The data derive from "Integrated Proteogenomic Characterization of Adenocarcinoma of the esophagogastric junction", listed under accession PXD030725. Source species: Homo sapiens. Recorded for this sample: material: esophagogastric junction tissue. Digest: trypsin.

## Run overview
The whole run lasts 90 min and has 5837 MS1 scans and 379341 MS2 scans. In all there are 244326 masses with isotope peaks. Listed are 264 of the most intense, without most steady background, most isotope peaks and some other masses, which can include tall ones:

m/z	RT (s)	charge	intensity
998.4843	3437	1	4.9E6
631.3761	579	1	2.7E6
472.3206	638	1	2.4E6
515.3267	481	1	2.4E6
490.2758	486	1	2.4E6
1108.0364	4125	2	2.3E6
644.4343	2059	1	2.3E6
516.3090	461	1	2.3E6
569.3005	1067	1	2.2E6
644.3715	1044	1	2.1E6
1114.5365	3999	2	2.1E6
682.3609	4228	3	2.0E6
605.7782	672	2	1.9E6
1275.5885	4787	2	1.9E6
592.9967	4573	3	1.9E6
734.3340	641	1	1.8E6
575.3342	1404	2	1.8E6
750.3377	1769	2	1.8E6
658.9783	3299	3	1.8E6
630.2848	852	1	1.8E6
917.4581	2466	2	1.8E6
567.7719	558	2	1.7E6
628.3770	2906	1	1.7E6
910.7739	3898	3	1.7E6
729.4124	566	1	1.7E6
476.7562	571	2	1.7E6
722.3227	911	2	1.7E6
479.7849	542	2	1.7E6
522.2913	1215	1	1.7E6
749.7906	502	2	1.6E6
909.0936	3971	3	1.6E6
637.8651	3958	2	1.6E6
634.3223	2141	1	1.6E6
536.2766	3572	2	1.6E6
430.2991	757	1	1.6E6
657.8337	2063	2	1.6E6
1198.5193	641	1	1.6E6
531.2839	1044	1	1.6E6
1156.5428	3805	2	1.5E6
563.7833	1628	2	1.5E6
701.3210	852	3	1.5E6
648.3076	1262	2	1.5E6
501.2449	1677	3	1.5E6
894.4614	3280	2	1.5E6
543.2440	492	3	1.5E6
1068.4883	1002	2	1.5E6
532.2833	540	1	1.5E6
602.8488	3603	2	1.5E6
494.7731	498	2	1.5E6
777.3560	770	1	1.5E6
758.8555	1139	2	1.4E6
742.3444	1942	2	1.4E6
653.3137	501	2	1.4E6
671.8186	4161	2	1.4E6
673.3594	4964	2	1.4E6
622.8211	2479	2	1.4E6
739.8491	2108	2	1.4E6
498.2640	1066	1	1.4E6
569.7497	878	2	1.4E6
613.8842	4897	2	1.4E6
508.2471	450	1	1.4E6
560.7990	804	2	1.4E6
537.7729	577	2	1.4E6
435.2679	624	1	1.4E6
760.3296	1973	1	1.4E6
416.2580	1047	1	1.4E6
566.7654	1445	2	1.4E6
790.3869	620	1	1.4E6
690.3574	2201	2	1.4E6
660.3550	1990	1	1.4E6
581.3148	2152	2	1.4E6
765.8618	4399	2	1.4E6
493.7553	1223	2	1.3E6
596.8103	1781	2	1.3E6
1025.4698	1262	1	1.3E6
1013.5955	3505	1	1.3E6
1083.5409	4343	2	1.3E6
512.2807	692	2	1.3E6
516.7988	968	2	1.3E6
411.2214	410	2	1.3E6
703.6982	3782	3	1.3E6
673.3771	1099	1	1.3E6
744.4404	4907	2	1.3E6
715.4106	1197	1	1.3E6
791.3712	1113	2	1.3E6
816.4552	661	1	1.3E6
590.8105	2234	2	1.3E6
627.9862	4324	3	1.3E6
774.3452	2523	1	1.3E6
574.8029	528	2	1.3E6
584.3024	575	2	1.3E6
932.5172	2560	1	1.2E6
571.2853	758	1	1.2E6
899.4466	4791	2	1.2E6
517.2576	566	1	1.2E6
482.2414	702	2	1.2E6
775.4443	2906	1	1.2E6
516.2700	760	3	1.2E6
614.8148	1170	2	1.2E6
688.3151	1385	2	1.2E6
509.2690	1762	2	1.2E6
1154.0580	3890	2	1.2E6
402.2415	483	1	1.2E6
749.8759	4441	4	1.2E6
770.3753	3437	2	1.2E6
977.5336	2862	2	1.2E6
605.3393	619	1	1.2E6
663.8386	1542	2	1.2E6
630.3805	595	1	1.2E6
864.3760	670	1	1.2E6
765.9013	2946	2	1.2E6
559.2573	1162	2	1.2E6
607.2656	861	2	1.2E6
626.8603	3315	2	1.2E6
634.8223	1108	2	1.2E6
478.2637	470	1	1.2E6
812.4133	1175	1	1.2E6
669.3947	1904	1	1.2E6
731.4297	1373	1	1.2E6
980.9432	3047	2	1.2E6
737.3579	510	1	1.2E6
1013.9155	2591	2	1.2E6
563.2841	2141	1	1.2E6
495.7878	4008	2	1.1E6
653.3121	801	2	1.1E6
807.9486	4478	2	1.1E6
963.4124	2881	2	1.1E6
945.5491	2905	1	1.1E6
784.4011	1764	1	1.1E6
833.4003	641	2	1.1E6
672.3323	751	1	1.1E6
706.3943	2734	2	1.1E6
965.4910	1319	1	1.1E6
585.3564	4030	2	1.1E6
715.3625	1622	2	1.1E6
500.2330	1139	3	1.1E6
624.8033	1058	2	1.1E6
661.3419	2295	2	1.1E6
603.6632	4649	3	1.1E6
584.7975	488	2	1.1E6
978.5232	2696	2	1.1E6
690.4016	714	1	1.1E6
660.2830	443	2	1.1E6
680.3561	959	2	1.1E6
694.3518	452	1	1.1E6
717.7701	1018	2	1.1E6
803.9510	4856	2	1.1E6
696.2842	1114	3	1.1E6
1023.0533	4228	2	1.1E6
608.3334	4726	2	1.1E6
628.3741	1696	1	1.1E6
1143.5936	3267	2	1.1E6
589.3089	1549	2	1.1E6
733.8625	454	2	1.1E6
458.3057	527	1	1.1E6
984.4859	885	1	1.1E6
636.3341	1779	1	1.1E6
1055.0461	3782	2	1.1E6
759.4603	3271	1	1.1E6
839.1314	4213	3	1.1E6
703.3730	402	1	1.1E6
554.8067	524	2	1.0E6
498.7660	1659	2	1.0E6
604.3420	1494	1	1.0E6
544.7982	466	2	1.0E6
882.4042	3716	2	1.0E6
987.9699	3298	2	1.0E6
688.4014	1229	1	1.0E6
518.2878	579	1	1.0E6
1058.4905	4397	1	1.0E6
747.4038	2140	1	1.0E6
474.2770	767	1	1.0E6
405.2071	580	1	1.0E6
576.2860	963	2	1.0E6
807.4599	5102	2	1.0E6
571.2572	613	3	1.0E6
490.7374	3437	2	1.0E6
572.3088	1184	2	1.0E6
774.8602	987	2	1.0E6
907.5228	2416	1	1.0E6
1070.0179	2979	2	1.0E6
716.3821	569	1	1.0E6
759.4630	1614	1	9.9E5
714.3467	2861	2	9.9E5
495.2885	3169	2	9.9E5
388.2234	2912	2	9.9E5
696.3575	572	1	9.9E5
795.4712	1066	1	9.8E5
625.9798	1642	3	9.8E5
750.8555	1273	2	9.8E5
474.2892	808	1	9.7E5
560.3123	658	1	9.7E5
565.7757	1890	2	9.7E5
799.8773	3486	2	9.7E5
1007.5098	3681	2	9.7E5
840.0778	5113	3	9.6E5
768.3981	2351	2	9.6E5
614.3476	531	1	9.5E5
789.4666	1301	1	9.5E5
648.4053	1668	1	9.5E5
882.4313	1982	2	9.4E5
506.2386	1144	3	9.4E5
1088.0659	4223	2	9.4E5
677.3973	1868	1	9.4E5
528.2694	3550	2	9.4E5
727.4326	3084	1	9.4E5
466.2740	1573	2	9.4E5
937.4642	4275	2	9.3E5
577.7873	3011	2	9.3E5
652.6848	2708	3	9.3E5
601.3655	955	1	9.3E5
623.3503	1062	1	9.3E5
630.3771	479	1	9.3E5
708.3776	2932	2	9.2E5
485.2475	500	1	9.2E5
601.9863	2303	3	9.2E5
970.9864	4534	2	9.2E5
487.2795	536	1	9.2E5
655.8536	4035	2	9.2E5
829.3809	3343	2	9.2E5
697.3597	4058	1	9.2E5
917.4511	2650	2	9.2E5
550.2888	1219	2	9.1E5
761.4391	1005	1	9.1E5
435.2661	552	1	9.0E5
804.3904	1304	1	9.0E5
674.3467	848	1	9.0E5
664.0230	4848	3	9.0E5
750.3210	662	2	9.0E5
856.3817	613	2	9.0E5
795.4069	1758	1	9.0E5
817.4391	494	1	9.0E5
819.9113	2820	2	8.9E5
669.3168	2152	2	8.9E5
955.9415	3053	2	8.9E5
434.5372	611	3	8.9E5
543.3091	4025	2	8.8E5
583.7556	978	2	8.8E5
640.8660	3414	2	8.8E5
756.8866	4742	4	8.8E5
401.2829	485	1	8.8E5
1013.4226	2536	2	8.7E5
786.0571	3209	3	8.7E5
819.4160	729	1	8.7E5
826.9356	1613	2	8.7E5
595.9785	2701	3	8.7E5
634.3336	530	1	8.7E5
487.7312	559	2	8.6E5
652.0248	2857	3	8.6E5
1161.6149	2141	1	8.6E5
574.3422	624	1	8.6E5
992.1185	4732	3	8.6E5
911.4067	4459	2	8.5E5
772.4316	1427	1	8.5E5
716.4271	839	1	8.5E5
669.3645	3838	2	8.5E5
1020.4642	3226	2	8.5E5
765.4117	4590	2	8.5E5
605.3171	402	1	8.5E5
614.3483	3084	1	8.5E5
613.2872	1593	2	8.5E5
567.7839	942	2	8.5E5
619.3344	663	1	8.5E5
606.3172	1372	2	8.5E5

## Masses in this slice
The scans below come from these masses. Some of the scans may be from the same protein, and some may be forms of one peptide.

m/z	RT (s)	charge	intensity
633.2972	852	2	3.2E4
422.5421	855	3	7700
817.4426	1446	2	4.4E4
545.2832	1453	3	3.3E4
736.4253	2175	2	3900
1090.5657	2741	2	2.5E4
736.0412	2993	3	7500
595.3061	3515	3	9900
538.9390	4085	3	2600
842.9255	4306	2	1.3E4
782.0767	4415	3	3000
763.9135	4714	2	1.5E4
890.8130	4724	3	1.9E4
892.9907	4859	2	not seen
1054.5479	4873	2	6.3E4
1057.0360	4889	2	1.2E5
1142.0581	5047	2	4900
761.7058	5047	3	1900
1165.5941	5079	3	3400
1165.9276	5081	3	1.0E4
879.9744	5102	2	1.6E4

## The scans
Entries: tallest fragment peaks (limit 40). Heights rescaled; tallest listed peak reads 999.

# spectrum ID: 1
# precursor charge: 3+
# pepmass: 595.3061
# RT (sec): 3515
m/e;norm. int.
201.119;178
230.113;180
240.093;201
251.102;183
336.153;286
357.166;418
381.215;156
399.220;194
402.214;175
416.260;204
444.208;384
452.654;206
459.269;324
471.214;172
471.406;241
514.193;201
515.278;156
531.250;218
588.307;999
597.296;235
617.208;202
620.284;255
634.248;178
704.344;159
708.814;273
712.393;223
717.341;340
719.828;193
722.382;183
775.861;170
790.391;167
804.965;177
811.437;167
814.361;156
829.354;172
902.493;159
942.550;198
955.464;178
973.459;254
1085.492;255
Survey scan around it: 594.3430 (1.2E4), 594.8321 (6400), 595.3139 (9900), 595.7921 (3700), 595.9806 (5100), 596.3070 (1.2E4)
Annotated peaks: {"y4": 459.269, "y5 +E": 588.307, "y6 +E": 717.341, "y8 +QQ": 973.459, "y8-18": 955.464, "y9-17": 1085.492}
First choice: GIVLDALEQQEEGINR 0.75; else another sequence or form 0.25

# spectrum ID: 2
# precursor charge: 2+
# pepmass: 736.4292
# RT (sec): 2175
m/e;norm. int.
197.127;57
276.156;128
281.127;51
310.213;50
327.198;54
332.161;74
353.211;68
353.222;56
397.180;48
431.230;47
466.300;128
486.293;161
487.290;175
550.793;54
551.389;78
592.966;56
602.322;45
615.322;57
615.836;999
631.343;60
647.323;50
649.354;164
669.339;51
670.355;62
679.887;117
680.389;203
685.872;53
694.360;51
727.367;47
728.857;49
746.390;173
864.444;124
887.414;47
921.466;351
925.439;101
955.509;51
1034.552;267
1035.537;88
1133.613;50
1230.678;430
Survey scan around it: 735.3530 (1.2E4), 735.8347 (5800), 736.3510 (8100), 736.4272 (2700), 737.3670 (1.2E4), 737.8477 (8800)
Annotated peaks: {"y2 +EK": 276.156, "y4 +PL": 486.293, "y5 +Y": 649.354, "y7 +SQ": 864.444, "y8 +G": 921.466, "y9 +I": 1034.552, "y10 +V": 1133.613, "y11 +P": 1230.678, "y11(2+)": 615.836, "y12(2+) +K": 679.887, "b5": 551.389, "y5-18": 631.343, "PV internal": 197.127, "PVI internal": 310.213}
First choice: LKPVIGSQYPLEK 0.99

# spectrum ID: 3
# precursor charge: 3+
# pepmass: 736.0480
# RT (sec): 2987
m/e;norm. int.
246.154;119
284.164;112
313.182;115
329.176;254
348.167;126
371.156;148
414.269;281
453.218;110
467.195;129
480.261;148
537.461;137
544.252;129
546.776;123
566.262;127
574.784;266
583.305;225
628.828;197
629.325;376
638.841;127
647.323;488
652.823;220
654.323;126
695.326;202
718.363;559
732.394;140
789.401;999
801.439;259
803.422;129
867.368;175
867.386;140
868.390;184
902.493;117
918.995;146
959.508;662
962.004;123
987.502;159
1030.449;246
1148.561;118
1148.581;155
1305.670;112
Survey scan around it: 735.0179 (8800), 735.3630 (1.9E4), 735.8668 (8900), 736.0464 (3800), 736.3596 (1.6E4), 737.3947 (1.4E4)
Annotated peaks: {"y2 +AR": 246.154, "y5 +C(cam)QI": 647.323, "y6 +A": 718.363, "y7 +A": 789.401, "y8 +L": 902.493, "y9 +G": 959.508, "y9(2+)": 480.261, "y20(2+)": 962.004, "b4": 371.156, "b6 +VL": 583.305, "b13": 1148.561, "b13(2+)": 574.784, "b15(2+) +VG": 652.823, "y17-18(2+)": 803.422}
First choice: (+26)-AGESVLVHGASGGVGLAAC(cam)QIAR 0.35; else another sequence or form 0.65

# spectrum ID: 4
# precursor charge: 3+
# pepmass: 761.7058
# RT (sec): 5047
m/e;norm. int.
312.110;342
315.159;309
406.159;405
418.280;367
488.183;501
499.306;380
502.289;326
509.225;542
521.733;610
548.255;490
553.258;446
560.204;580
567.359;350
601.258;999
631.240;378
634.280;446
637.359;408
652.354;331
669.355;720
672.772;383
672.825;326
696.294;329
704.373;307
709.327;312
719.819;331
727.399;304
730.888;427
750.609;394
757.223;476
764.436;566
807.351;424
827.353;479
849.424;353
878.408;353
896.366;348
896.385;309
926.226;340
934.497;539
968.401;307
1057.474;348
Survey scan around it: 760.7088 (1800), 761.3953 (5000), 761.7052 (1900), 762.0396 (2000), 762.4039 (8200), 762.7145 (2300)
Annotated peaks: no assignments
First choice: no reliable match

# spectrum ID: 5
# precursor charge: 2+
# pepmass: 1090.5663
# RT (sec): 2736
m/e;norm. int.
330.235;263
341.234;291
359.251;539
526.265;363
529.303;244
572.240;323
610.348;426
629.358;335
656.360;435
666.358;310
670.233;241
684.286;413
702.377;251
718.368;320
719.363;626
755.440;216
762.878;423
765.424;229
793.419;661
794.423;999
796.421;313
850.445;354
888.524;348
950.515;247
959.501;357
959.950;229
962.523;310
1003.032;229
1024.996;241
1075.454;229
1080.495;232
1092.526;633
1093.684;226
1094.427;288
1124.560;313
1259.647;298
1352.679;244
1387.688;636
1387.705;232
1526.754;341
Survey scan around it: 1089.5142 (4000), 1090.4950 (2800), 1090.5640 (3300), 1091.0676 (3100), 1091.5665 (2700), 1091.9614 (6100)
Annotated peaks: {"y6": 718.368, "y9 +GLA": 959.501, "y13": 1259.647, "y15 +GA": 1387.705, "y16(2+) +H": 762.878, "b7": 656.360, "b8 +H": 793.419, "b9 +G": 850.445, "a8": 765.424}
First choice: AGESVLVHGASGGVGLAAC(cam)QIAR 0.90

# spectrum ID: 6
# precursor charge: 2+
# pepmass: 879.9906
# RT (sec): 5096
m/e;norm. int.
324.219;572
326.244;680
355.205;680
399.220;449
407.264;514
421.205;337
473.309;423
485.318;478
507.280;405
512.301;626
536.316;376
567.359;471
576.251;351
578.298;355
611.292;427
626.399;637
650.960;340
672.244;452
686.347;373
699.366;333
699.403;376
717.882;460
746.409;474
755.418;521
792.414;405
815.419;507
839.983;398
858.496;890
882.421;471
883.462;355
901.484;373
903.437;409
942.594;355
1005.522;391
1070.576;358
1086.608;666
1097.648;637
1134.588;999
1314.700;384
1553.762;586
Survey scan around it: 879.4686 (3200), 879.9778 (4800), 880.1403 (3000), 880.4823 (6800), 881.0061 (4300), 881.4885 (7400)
Annotated peaks: {"y8": 858.496, "y9 +M(ox)": 1005.522, "y10 +E": 1134.588, "b4": 399.220, "b5 +I": 512.301, "b8 +IEM(ox)": 901.484, "y10-64": 1070.576, "b8-18": 883.462}
First choice: GIDIIIEM(ox)LANVNLSK 0.90

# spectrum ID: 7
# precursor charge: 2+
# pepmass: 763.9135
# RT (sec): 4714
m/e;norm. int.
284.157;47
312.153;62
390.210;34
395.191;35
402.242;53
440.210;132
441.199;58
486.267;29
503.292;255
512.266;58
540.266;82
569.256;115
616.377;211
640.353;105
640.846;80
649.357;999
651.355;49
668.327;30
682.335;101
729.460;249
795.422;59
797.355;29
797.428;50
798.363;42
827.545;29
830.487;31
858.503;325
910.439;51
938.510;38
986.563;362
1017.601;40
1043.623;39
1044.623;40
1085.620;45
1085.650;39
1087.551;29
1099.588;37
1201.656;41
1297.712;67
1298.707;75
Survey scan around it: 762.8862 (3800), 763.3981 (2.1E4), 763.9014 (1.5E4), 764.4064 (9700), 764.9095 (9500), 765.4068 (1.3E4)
Annotated peaks: {"y3 +QVR": 402.242, "y4 +T": 503.292, "y5 +I": 616.377, "y6 +L": 729.460, "y7 +E": 858.503, "y8 +Q": 986.563, "y9 +V": 1085.620, "y11 +PD": 1297.712, "y11(2+)": 649.357, "b4": 441.199, "b5 +V": 540.266, "b6 +Q": 668.327, "b7 +E": 797.355, "b8 +L": 910.439, "y4-17": 486.267, "y11-18(2+)": 640.353, "y11-17(2+)": 640.846, "PDV internal": 312.153, "PDVQ internal": 440.210, "PDVQE internal": 569.256, "PDVQEL internal": 682.335, "b7 iso1": 798.363, "y11 iso1": 1298.707}
First choice: DLPDVQELITQVR with an M+1 precursor 0.90; else (pyro)-QISEVQEKVNELK 0.05
The fragments do not clearly separate these candidates.

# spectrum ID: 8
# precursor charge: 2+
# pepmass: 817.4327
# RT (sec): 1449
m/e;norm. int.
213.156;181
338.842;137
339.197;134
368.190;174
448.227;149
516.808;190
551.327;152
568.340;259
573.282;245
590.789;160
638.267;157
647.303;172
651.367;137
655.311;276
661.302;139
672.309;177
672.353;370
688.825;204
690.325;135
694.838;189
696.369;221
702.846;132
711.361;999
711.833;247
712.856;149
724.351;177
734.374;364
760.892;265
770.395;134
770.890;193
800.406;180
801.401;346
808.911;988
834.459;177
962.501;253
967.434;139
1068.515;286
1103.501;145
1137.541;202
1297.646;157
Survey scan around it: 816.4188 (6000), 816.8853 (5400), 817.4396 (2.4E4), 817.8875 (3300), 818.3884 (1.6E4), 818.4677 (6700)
Annotated peaks: {"y4": 573.282, "y5 +V": 672.353, "y6 +E": 801.401, "y10(2+)": 590.789, "y12(2+) +LQ": 711.361, "y13(2+) +V": 760.892, "b2 +IV": 213.156, "b5 +LQN": 568.340, "b9": 962.501, "y12-17(2+)": 702.846, "b5-17": 551.327, "prec-17(2+)": 808.911}
First choice: IVLQNGAHEVFNHR 0.99

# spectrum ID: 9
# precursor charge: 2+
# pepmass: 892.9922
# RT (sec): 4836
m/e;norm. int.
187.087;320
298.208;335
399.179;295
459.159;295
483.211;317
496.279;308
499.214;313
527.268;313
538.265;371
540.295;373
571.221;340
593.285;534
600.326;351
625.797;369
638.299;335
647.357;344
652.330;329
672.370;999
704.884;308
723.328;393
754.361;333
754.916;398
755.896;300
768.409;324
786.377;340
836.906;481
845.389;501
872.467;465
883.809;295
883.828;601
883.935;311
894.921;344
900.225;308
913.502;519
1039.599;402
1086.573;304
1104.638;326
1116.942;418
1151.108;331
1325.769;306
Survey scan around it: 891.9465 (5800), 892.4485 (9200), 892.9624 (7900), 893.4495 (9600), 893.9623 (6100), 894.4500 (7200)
Annotated peaks: {"y7": 872.467, "y11": 1325.769, "b6": 672.370, "b8 +QI": 913.502}
First choice: SPFQLVQIPC(cam)VIVER 0.60; else another sequence or form 0.40

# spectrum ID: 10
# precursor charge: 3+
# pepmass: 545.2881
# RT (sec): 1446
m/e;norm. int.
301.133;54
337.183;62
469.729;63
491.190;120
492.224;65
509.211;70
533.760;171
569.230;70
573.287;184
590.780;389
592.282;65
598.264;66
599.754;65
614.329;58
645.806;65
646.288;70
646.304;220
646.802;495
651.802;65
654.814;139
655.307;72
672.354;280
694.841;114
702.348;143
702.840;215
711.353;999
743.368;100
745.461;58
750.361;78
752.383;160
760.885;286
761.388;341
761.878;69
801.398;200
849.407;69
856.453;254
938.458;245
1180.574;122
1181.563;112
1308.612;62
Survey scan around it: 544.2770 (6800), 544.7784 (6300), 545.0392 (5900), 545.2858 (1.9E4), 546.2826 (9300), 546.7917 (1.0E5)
The same neutral mass as scan 8, in a different charge state and at about the same time. The peaks in common include that scan's y4, y5, y6, y10(2+), y12(2+) and y13(2+).
Annotated peaks: {"y4": 573.287, "y5 +V": 672.354, "y6 +E": 801.398, "y7 +H": 938.458, "y7(2+)": 469.729, "y9(2+) +GA": 533.760, "y10(2+) +N": 590.780, "y11 +Q": 1308.612, "y11(2+)": 654.814, "y12(2+) +L": 711.353, "y13(2+) +V": 760.885, "y11-18(2+)": 645.806, "y11-17(2+)": 646.304, "y12-18(2+)": 702.348, "y12-17(2+)": 702.840, "y13(2+) iso1": 761.388}
First choice: IVLQNGAHEVFNHR 0.99

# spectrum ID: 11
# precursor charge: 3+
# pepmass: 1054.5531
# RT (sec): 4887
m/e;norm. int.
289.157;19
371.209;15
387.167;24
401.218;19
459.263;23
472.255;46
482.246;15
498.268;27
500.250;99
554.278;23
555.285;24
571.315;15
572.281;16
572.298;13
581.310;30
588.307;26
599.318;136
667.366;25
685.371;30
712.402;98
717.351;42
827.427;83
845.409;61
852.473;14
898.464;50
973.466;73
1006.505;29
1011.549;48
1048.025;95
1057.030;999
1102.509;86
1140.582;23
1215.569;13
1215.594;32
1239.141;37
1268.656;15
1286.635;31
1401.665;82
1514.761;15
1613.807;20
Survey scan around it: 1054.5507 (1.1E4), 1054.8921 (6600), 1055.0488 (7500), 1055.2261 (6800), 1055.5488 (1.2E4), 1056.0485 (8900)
Annotated peaks: {"y7": 852.473, "b4": 387.167, "b5 +I": 500.250, "b6 +V": 599.318, "b7 +L": 712.402, "b8 +D": 827.427, "b9 +A": 898.464, "b10 +L": 1011.549, "b11 +E": 1140.582, "b12 +Q": 1268.656, "b19(2+)": 1048.025, "b6-18": 581.310, "a5": 472.255, "MGIV internal": 401.218, "PMGIV internal": 498.268}
First choice: TPMGIVLDALEQQEEGINRLTDYISKVK with an M+1 precursor 0.80; else TPMGIVLDALEQQEEGIN(deam)RLTDYISKVK 0.05; else another sequence or form 0.15
Deamidation and a 13C precursor both add about 1 Da.

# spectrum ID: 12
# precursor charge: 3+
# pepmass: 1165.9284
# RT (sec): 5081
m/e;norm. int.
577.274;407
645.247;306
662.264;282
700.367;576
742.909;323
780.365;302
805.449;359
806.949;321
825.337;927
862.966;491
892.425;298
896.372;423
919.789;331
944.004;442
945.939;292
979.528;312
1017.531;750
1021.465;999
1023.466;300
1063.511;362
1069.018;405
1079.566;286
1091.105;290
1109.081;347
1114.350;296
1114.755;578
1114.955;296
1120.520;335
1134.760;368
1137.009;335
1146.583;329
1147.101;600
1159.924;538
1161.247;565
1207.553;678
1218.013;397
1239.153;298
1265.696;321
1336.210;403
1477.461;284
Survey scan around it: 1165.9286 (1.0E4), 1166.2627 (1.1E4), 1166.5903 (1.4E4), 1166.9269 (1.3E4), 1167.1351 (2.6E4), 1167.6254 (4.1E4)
Annotated peaks: no assignments
First choice: unassigned

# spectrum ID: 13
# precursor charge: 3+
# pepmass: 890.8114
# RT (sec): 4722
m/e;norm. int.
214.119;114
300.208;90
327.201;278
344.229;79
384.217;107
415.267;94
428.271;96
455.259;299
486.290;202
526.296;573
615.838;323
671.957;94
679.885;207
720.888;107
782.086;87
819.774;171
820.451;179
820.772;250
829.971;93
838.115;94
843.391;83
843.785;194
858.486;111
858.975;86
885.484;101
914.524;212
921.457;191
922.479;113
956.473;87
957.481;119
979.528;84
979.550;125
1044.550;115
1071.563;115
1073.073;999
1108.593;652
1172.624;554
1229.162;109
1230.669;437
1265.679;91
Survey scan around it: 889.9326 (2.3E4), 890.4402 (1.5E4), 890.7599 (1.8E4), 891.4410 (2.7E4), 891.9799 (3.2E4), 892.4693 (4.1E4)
Compared with scan 2, this peptide measures about 1198.57 Da heavier. Recurring here: scan 2's y4, y8, y11, y11(2+) and y12(2+).
Annotated peaks: {"y4": 486.290, "y8": 921.457, "y11 +PVI": 1230.669, "y11(2+)": 615.838, "y12(2+) +K": 679.885, "y16(2+)": 914.524, "y18(2+) +ME": 1044.550, "y19(2+) +G": 1073.073, "y20(2+) +A": 1108.593, "y21(2+) +Q": 1172.624, "y22(2+) +L": 1229.162, "y22(3+)": 819.774, "b3 +AAA": 214.119, "b4 +L": 327.201, "b5 +Q": 455.259, "b6 +A": 526.296, "b9 +GME": 843.391, "b10 +I": 956.473, "b14(2+)": 720.888, "y14-18(2+)": 820.451}
First choice: AAALQAGMEIGWLKPVIGSQYPLEK 0.90

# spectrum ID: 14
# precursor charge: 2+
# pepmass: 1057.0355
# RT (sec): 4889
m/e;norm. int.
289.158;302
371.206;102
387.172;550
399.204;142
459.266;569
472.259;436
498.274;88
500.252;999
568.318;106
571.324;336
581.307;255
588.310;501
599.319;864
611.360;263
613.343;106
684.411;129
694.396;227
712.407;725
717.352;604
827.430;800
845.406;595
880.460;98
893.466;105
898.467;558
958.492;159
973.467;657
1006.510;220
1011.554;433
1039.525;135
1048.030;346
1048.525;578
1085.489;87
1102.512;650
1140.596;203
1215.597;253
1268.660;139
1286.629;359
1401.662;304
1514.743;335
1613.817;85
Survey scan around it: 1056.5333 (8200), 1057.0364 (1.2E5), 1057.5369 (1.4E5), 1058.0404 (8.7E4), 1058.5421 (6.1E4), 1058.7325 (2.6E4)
Annotated peaks: {"y2 +NR": 289.158, "y4 +GI": 459.266, "y5 +E": 588.310, "y6 +E": 717.352, "y7 +Q": 845.406, "y8 +Q": 973.467, "y9 +E": 1102.512, "y10 +L": 1215.597, "y11 +A": 1286.629, "y12 +D": 1401.662, "y13 +L": 1514.743, "y14 +V": 1613.817, "y18(2+)": 1006.510, "b4": 387.172, "b5 +I": 500.252, "b6 +V": 599.319, "b7 +L": 712.407, "b8 +D": 827.430, "b9 +A": 898.467, "b10 +L": 1011.554, "b11 +E": 1140.596, "b12 +Q": 1268.660, "y9-17": 1085.489, "b6-18": 581.307, "b7-18": 694.396, "b9-18": 880.460, "a5": 472.259, "a6": 571.324, "a7": 684.411, "prec-18(2+)": 1048.030, "prec-17(2+)": 1048.525, "PMGI internal": 399.204, "PMGIV internal": 498.274, "PMGIVL internal": 611.360}
First choice: TPMGIVLDALEQQEEGINR 0.99

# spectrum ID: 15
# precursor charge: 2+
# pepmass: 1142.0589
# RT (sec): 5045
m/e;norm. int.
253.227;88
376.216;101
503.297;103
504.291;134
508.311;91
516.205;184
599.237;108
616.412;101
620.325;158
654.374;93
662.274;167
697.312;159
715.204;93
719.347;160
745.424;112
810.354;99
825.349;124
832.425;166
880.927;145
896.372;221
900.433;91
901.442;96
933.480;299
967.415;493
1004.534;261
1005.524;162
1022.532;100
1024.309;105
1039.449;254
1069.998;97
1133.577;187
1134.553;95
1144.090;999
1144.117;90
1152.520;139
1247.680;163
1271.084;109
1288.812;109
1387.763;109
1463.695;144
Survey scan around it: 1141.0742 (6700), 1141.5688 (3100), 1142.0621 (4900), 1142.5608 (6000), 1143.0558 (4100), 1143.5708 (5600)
Annotated peaks: {"y4": 503.297, "y6 +EI": 745.424, "y8 +GM": 933.480, "y9 +A": 1004.534, "y13": 1387.763, "b5": 662.274, "b6 +Y": 825.349, "b7 +A": 896.372, "b8 +A": 967.415, "b4-18": 516.205}
First choice: EEFQQYAAALQAGMEIGWLK 0.85; else another sequence or form 0.15

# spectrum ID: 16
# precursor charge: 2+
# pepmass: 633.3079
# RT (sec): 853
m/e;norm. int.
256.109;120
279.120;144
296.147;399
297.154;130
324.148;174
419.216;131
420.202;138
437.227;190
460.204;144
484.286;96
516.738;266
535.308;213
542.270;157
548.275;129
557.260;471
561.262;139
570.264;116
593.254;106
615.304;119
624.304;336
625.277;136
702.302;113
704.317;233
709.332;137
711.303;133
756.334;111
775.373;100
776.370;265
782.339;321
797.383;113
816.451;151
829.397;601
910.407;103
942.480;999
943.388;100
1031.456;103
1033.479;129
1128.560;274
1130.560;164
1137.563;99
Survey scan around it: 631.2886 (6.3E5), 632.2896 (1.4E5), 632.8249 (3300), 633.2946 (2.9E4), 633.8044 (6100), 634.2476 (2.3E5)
Annotated peaks: {"y4": 484.286, "y8": 829.397, "y9 +I": 942.480, "y10 +W": 1128.560, "b2 +HW": 324.148, "b3 +I": 437.227, "b6 +GC(cam)G": 711.303, "b7 +A": 782.339, "b8(2+) +H": 460.204, "b3-18": 419.216, "a2": 296.147, "prec-18(2+)": 624.304}
First choice: HWIGC(cam)GAHLSK 0.99

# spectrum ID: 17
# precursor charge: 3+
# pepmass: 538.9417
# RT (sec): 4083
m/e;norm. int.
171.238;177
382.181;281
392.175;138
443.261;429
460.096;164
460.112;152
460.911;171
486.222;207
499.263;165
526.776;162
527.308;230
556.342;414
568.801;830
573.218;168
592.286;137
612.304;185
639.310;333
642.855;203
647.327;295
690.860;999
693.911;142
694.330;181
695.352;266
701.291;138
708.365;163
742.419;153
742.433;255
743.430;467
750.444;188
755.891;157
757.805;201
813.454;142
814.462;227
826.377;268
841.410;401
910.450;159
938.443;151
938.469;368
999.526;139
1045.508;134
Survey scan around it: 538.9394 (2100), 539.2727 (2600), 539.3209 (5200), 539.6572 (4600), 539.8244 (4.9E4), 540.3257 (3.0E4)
Annotated peaks: {"y4": 443.261, "y5 +L": 556.342, "y6 +W": 742.419, "y7 +A": 813.454, "y8 +W": 999.526, "y9(2+) +H": 568.801, "y11(2+) +PF": 690.860, "y11(3+)": 460.911}
First choice: AYPFHWAWLPQAK 0.99

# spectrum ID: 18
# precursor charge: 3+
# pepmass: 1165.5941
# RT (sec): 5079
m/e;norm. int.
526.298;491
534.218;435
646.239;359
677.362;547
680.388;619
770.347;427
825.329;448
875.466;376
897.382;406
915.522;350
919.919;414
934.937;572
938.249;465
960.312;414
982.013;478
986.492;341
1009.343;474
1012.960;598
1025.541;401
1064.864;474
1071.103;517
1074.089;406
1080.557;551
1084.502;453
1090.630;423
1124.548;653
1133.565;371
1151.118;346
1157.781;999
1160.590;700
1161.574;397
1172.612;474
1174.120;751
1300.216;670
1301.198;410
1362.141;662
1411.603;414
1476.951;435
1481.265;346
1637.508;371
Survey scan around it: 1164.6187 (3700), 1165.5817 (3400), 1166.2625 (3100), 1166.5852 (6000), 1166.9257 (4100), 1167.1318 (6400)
Annotated peaks: {"y21(2+)": 1172.612, "y24(2+) +AAL": 1300.216, "y27(2+) +QYA": 1481.265, "b4": 534.218, "b6 +QY": 825.329, "b20-17(2+)": 1124.548}
First choice: EEFQQYAAALQAGMEIGWLKPVIGSQYPLEK 0.60; else another sequence or form 0.40

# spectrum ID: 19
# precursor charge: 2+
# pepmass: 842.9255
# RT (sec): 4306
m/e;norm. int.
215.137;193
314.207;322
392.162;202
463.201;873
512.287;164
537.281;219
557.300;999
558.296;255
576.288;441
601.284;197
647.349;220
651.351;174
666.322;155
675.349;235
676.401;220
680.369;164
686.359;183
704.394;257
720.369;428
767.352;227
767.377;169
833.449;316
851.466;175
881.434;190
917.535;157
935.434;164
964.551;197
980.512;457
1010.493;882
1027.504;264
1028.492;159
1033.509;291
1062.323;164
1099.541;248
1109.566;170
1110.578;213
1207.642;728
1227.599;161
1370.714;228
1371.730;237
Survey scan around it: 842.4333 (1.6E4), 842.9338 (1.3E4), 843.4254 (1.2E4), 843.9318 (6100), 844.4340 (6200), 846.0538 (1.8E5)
Annotated peaks: {"y4": 537.281, "y9": 1010.493, "y10 +V": 1109.566, "y12(2+) +AL": 647.349, "b3 +MIM(ox)": 392.162, "b4 +A": 463.201, "b5 +L": 576.288, "b6 +V": 675.349, "b5-64": 512.287, "y10 iso1": 1110.578}
First choice: MIM(ox)ALVSDSALFNTR 0.60; else M(ox)IMALVSDSALFNTR 0.25
Too few site-determining ions to place the modification firmly.

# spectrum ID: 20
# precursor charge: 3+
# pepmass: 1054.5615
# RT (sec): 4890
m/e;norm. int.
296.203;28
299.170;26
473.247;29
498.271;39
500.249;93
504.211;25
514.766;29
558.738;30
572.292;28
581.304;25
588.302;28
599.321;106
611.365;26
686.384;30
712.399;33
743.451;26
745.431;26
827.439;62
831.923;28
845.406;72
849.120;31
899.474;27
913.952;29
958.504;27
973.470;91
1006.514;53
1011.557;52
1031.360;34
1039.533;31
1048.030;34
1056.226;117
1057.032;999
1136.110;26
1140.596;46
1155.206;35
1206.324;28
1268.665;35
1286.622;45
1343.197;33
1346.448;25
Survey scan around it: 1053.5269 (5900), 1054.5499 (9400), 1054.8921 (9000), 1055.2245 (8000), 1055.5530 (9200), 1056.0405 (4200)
Annotated peaks: {"b5": 500.249, "b6 +V": 599.321, "b7 +L": 712.399, "b8 +D": 827.439, "b10 +AL": 1011.557, "b11 +E": 1140.596, "b12 +Q": 1268.665, "b19(2+)": 1048.030, "y13-17(2+)": 745.431, "b6-18": 581.304, "b19-17(2+)": 1039.533}
First choice: TPMGIVLDALEQQEEGINRLTDYISKVK with an M+1 precursor 0.85; else another sequence or form 0.15

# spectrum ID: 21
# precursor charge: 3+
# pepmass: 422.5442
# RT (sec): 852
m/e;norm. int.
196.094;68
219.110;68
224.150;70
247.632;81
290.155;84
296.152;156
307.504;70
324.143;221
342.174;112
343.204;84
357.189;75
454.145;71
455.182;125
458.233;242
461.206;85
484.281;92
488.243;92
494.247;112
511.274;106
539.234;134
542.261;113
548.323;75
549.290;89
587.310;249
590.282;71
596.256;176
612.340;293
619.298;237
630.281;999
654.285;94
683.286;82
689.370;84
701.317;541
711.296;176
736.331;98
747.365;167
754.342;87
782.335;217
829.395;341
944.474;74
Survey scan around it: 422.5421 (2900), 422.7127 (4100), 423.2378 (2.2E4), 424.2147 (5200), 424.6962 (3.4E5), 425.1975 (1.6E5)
The same neutral mass as scan 16, at another charge and at about the same time. Recurring here: that scan's b2, b6, b7, y4 and y8.
Annotated peaks: {"y4": 484.281, "y6 +GA": 612.340, "y8 +GC(cam)": 829.395, "b2 +HW": 324.143, "b4 +IG": 494.247, "b4(2+)": 247.632, "b5 +C(cam)": 654.285, "b6 +G": 711.296, "b7 +A": 782.335, "a2": 296.152, "a7": 754.342, "WIG internal": 357.189}
First choice: HWIGC(cam)GAHLSK 0.99

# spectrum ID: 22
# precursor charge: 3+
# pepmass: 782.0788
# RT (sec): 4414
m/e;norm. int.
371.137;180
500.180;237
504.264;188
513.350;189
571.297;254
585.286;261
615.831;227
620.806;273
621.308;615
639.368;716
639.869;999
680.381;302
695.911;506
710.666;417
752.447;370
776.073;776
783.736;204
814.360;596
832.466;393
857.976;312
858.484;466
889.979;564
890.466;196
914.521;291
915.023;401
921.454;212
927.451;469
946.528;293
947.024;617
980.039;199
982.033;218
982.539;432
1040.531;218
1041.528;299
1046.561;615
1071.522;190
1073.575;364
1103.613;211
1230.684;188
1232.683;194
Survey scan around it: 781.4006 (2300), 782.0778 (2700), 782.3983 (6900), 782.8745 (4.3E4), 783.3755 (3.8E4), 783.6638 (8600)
Against scan 13, this peptide measures about 326.20 Da lighter. Recurring here: that scan's y8, y11, y11(2+) and y16(2+).
Annotated peaks: {"y8": 921.454, "y11 +PVI": 1230.684, "y11(2+)": 615.831, "y15(2+)": 857.976, "y16(2+) +I": 914.521, "b4-17": 371.137, "b5-17": 500.180, "prec-18(3+)": 776.073, "y15(2+) iso1": 858.484, "y16(2+) iso1": 915.023}
First choice: QAGMEIGWLKPVIGSQYPLEK 0.60; else another sequence or form 0.40

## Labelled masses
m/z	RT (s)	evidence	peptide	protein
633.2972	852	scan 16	HWIGC(cam)GAHLSK	MRPS16
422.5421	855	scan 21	HWIGC(cam)GAHLSK	MRPS16
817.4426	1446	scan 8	IVLQNGAHEVFNHR	CRYZ
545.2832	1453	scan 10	IVLQNGAHEVFNHR	CRYZ
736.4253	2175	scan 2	LKPVIGSQYPLEK	CRYZ
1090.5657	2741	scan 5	AGESVLVHGASGGVGLAAC(cam)QIAR	CRYZ
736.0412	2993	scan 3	(+26)-AGESVLVHGASGGVGLAAC(cam)QIAR (only a guess)	CRYZ, if the peptide is right
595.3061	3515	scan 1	GIVLDALEQQEEGINR (uncertain)	ARL6IP5, if the peptide is right
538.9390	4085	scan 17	AYPFHWAWLPQAK	PI4K2B
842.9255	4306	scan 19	MIM(ox)ALVSDSALFNTR (site uncertain)	PLA2G4A
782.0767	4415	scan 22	QAGMEIGWLKPVIGSQYPLEK (uncertain)	CRYZ, if the peptide is right
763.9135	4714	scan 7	DLPDVQELITQVR with an M+1 precursor	SRP68
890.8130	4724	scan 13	AAALQAGMEIGWLKPVIGSQYPLEK	CRYZ
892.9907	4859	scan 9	SPFQLVQIPC(cam)VIVER (uncertain)	PI4K2B, if the peptide is right
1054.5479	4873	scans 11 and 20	TPMGIVLDALEQQEEGINRLTDYISKVK with an M+1 precursor	ARL6IP5
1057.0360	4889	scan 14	TPMGIVLDALEQQEEGINR	ARL6IP5
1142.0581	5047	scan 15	EEFQQYAAALQAGMEIGWLK	CRYZ
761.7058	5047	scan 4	unlabelled	-
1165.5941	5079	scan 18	EEFQQYAAALQAGMEIGWLKPVIGSQYPLEK (uncertain)	CRYZ, if the peptide is right
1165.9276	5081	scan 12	unlabelled	-
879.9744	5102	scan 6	GIDIIIEM(ox)LANVNLSK	CRYZ

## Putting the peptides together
- Scans 2, 5, 6, 8, 10, 13 and 15: 6 peptides of Quinone oxidoreductase (CRYZ, Q08257). These scans cover residues 148-170, 188-201, 217-232 and 277-307 of its 329 residues. Scans 3, 18 and 22 may belong here too.
- Scans 11, 14 and 20: 2 peptides of PRA1 family protein 3 (ARL6IP5, O75915). These scans cover residues 160-187 of its 188 residues. Scan 1 may belong here too.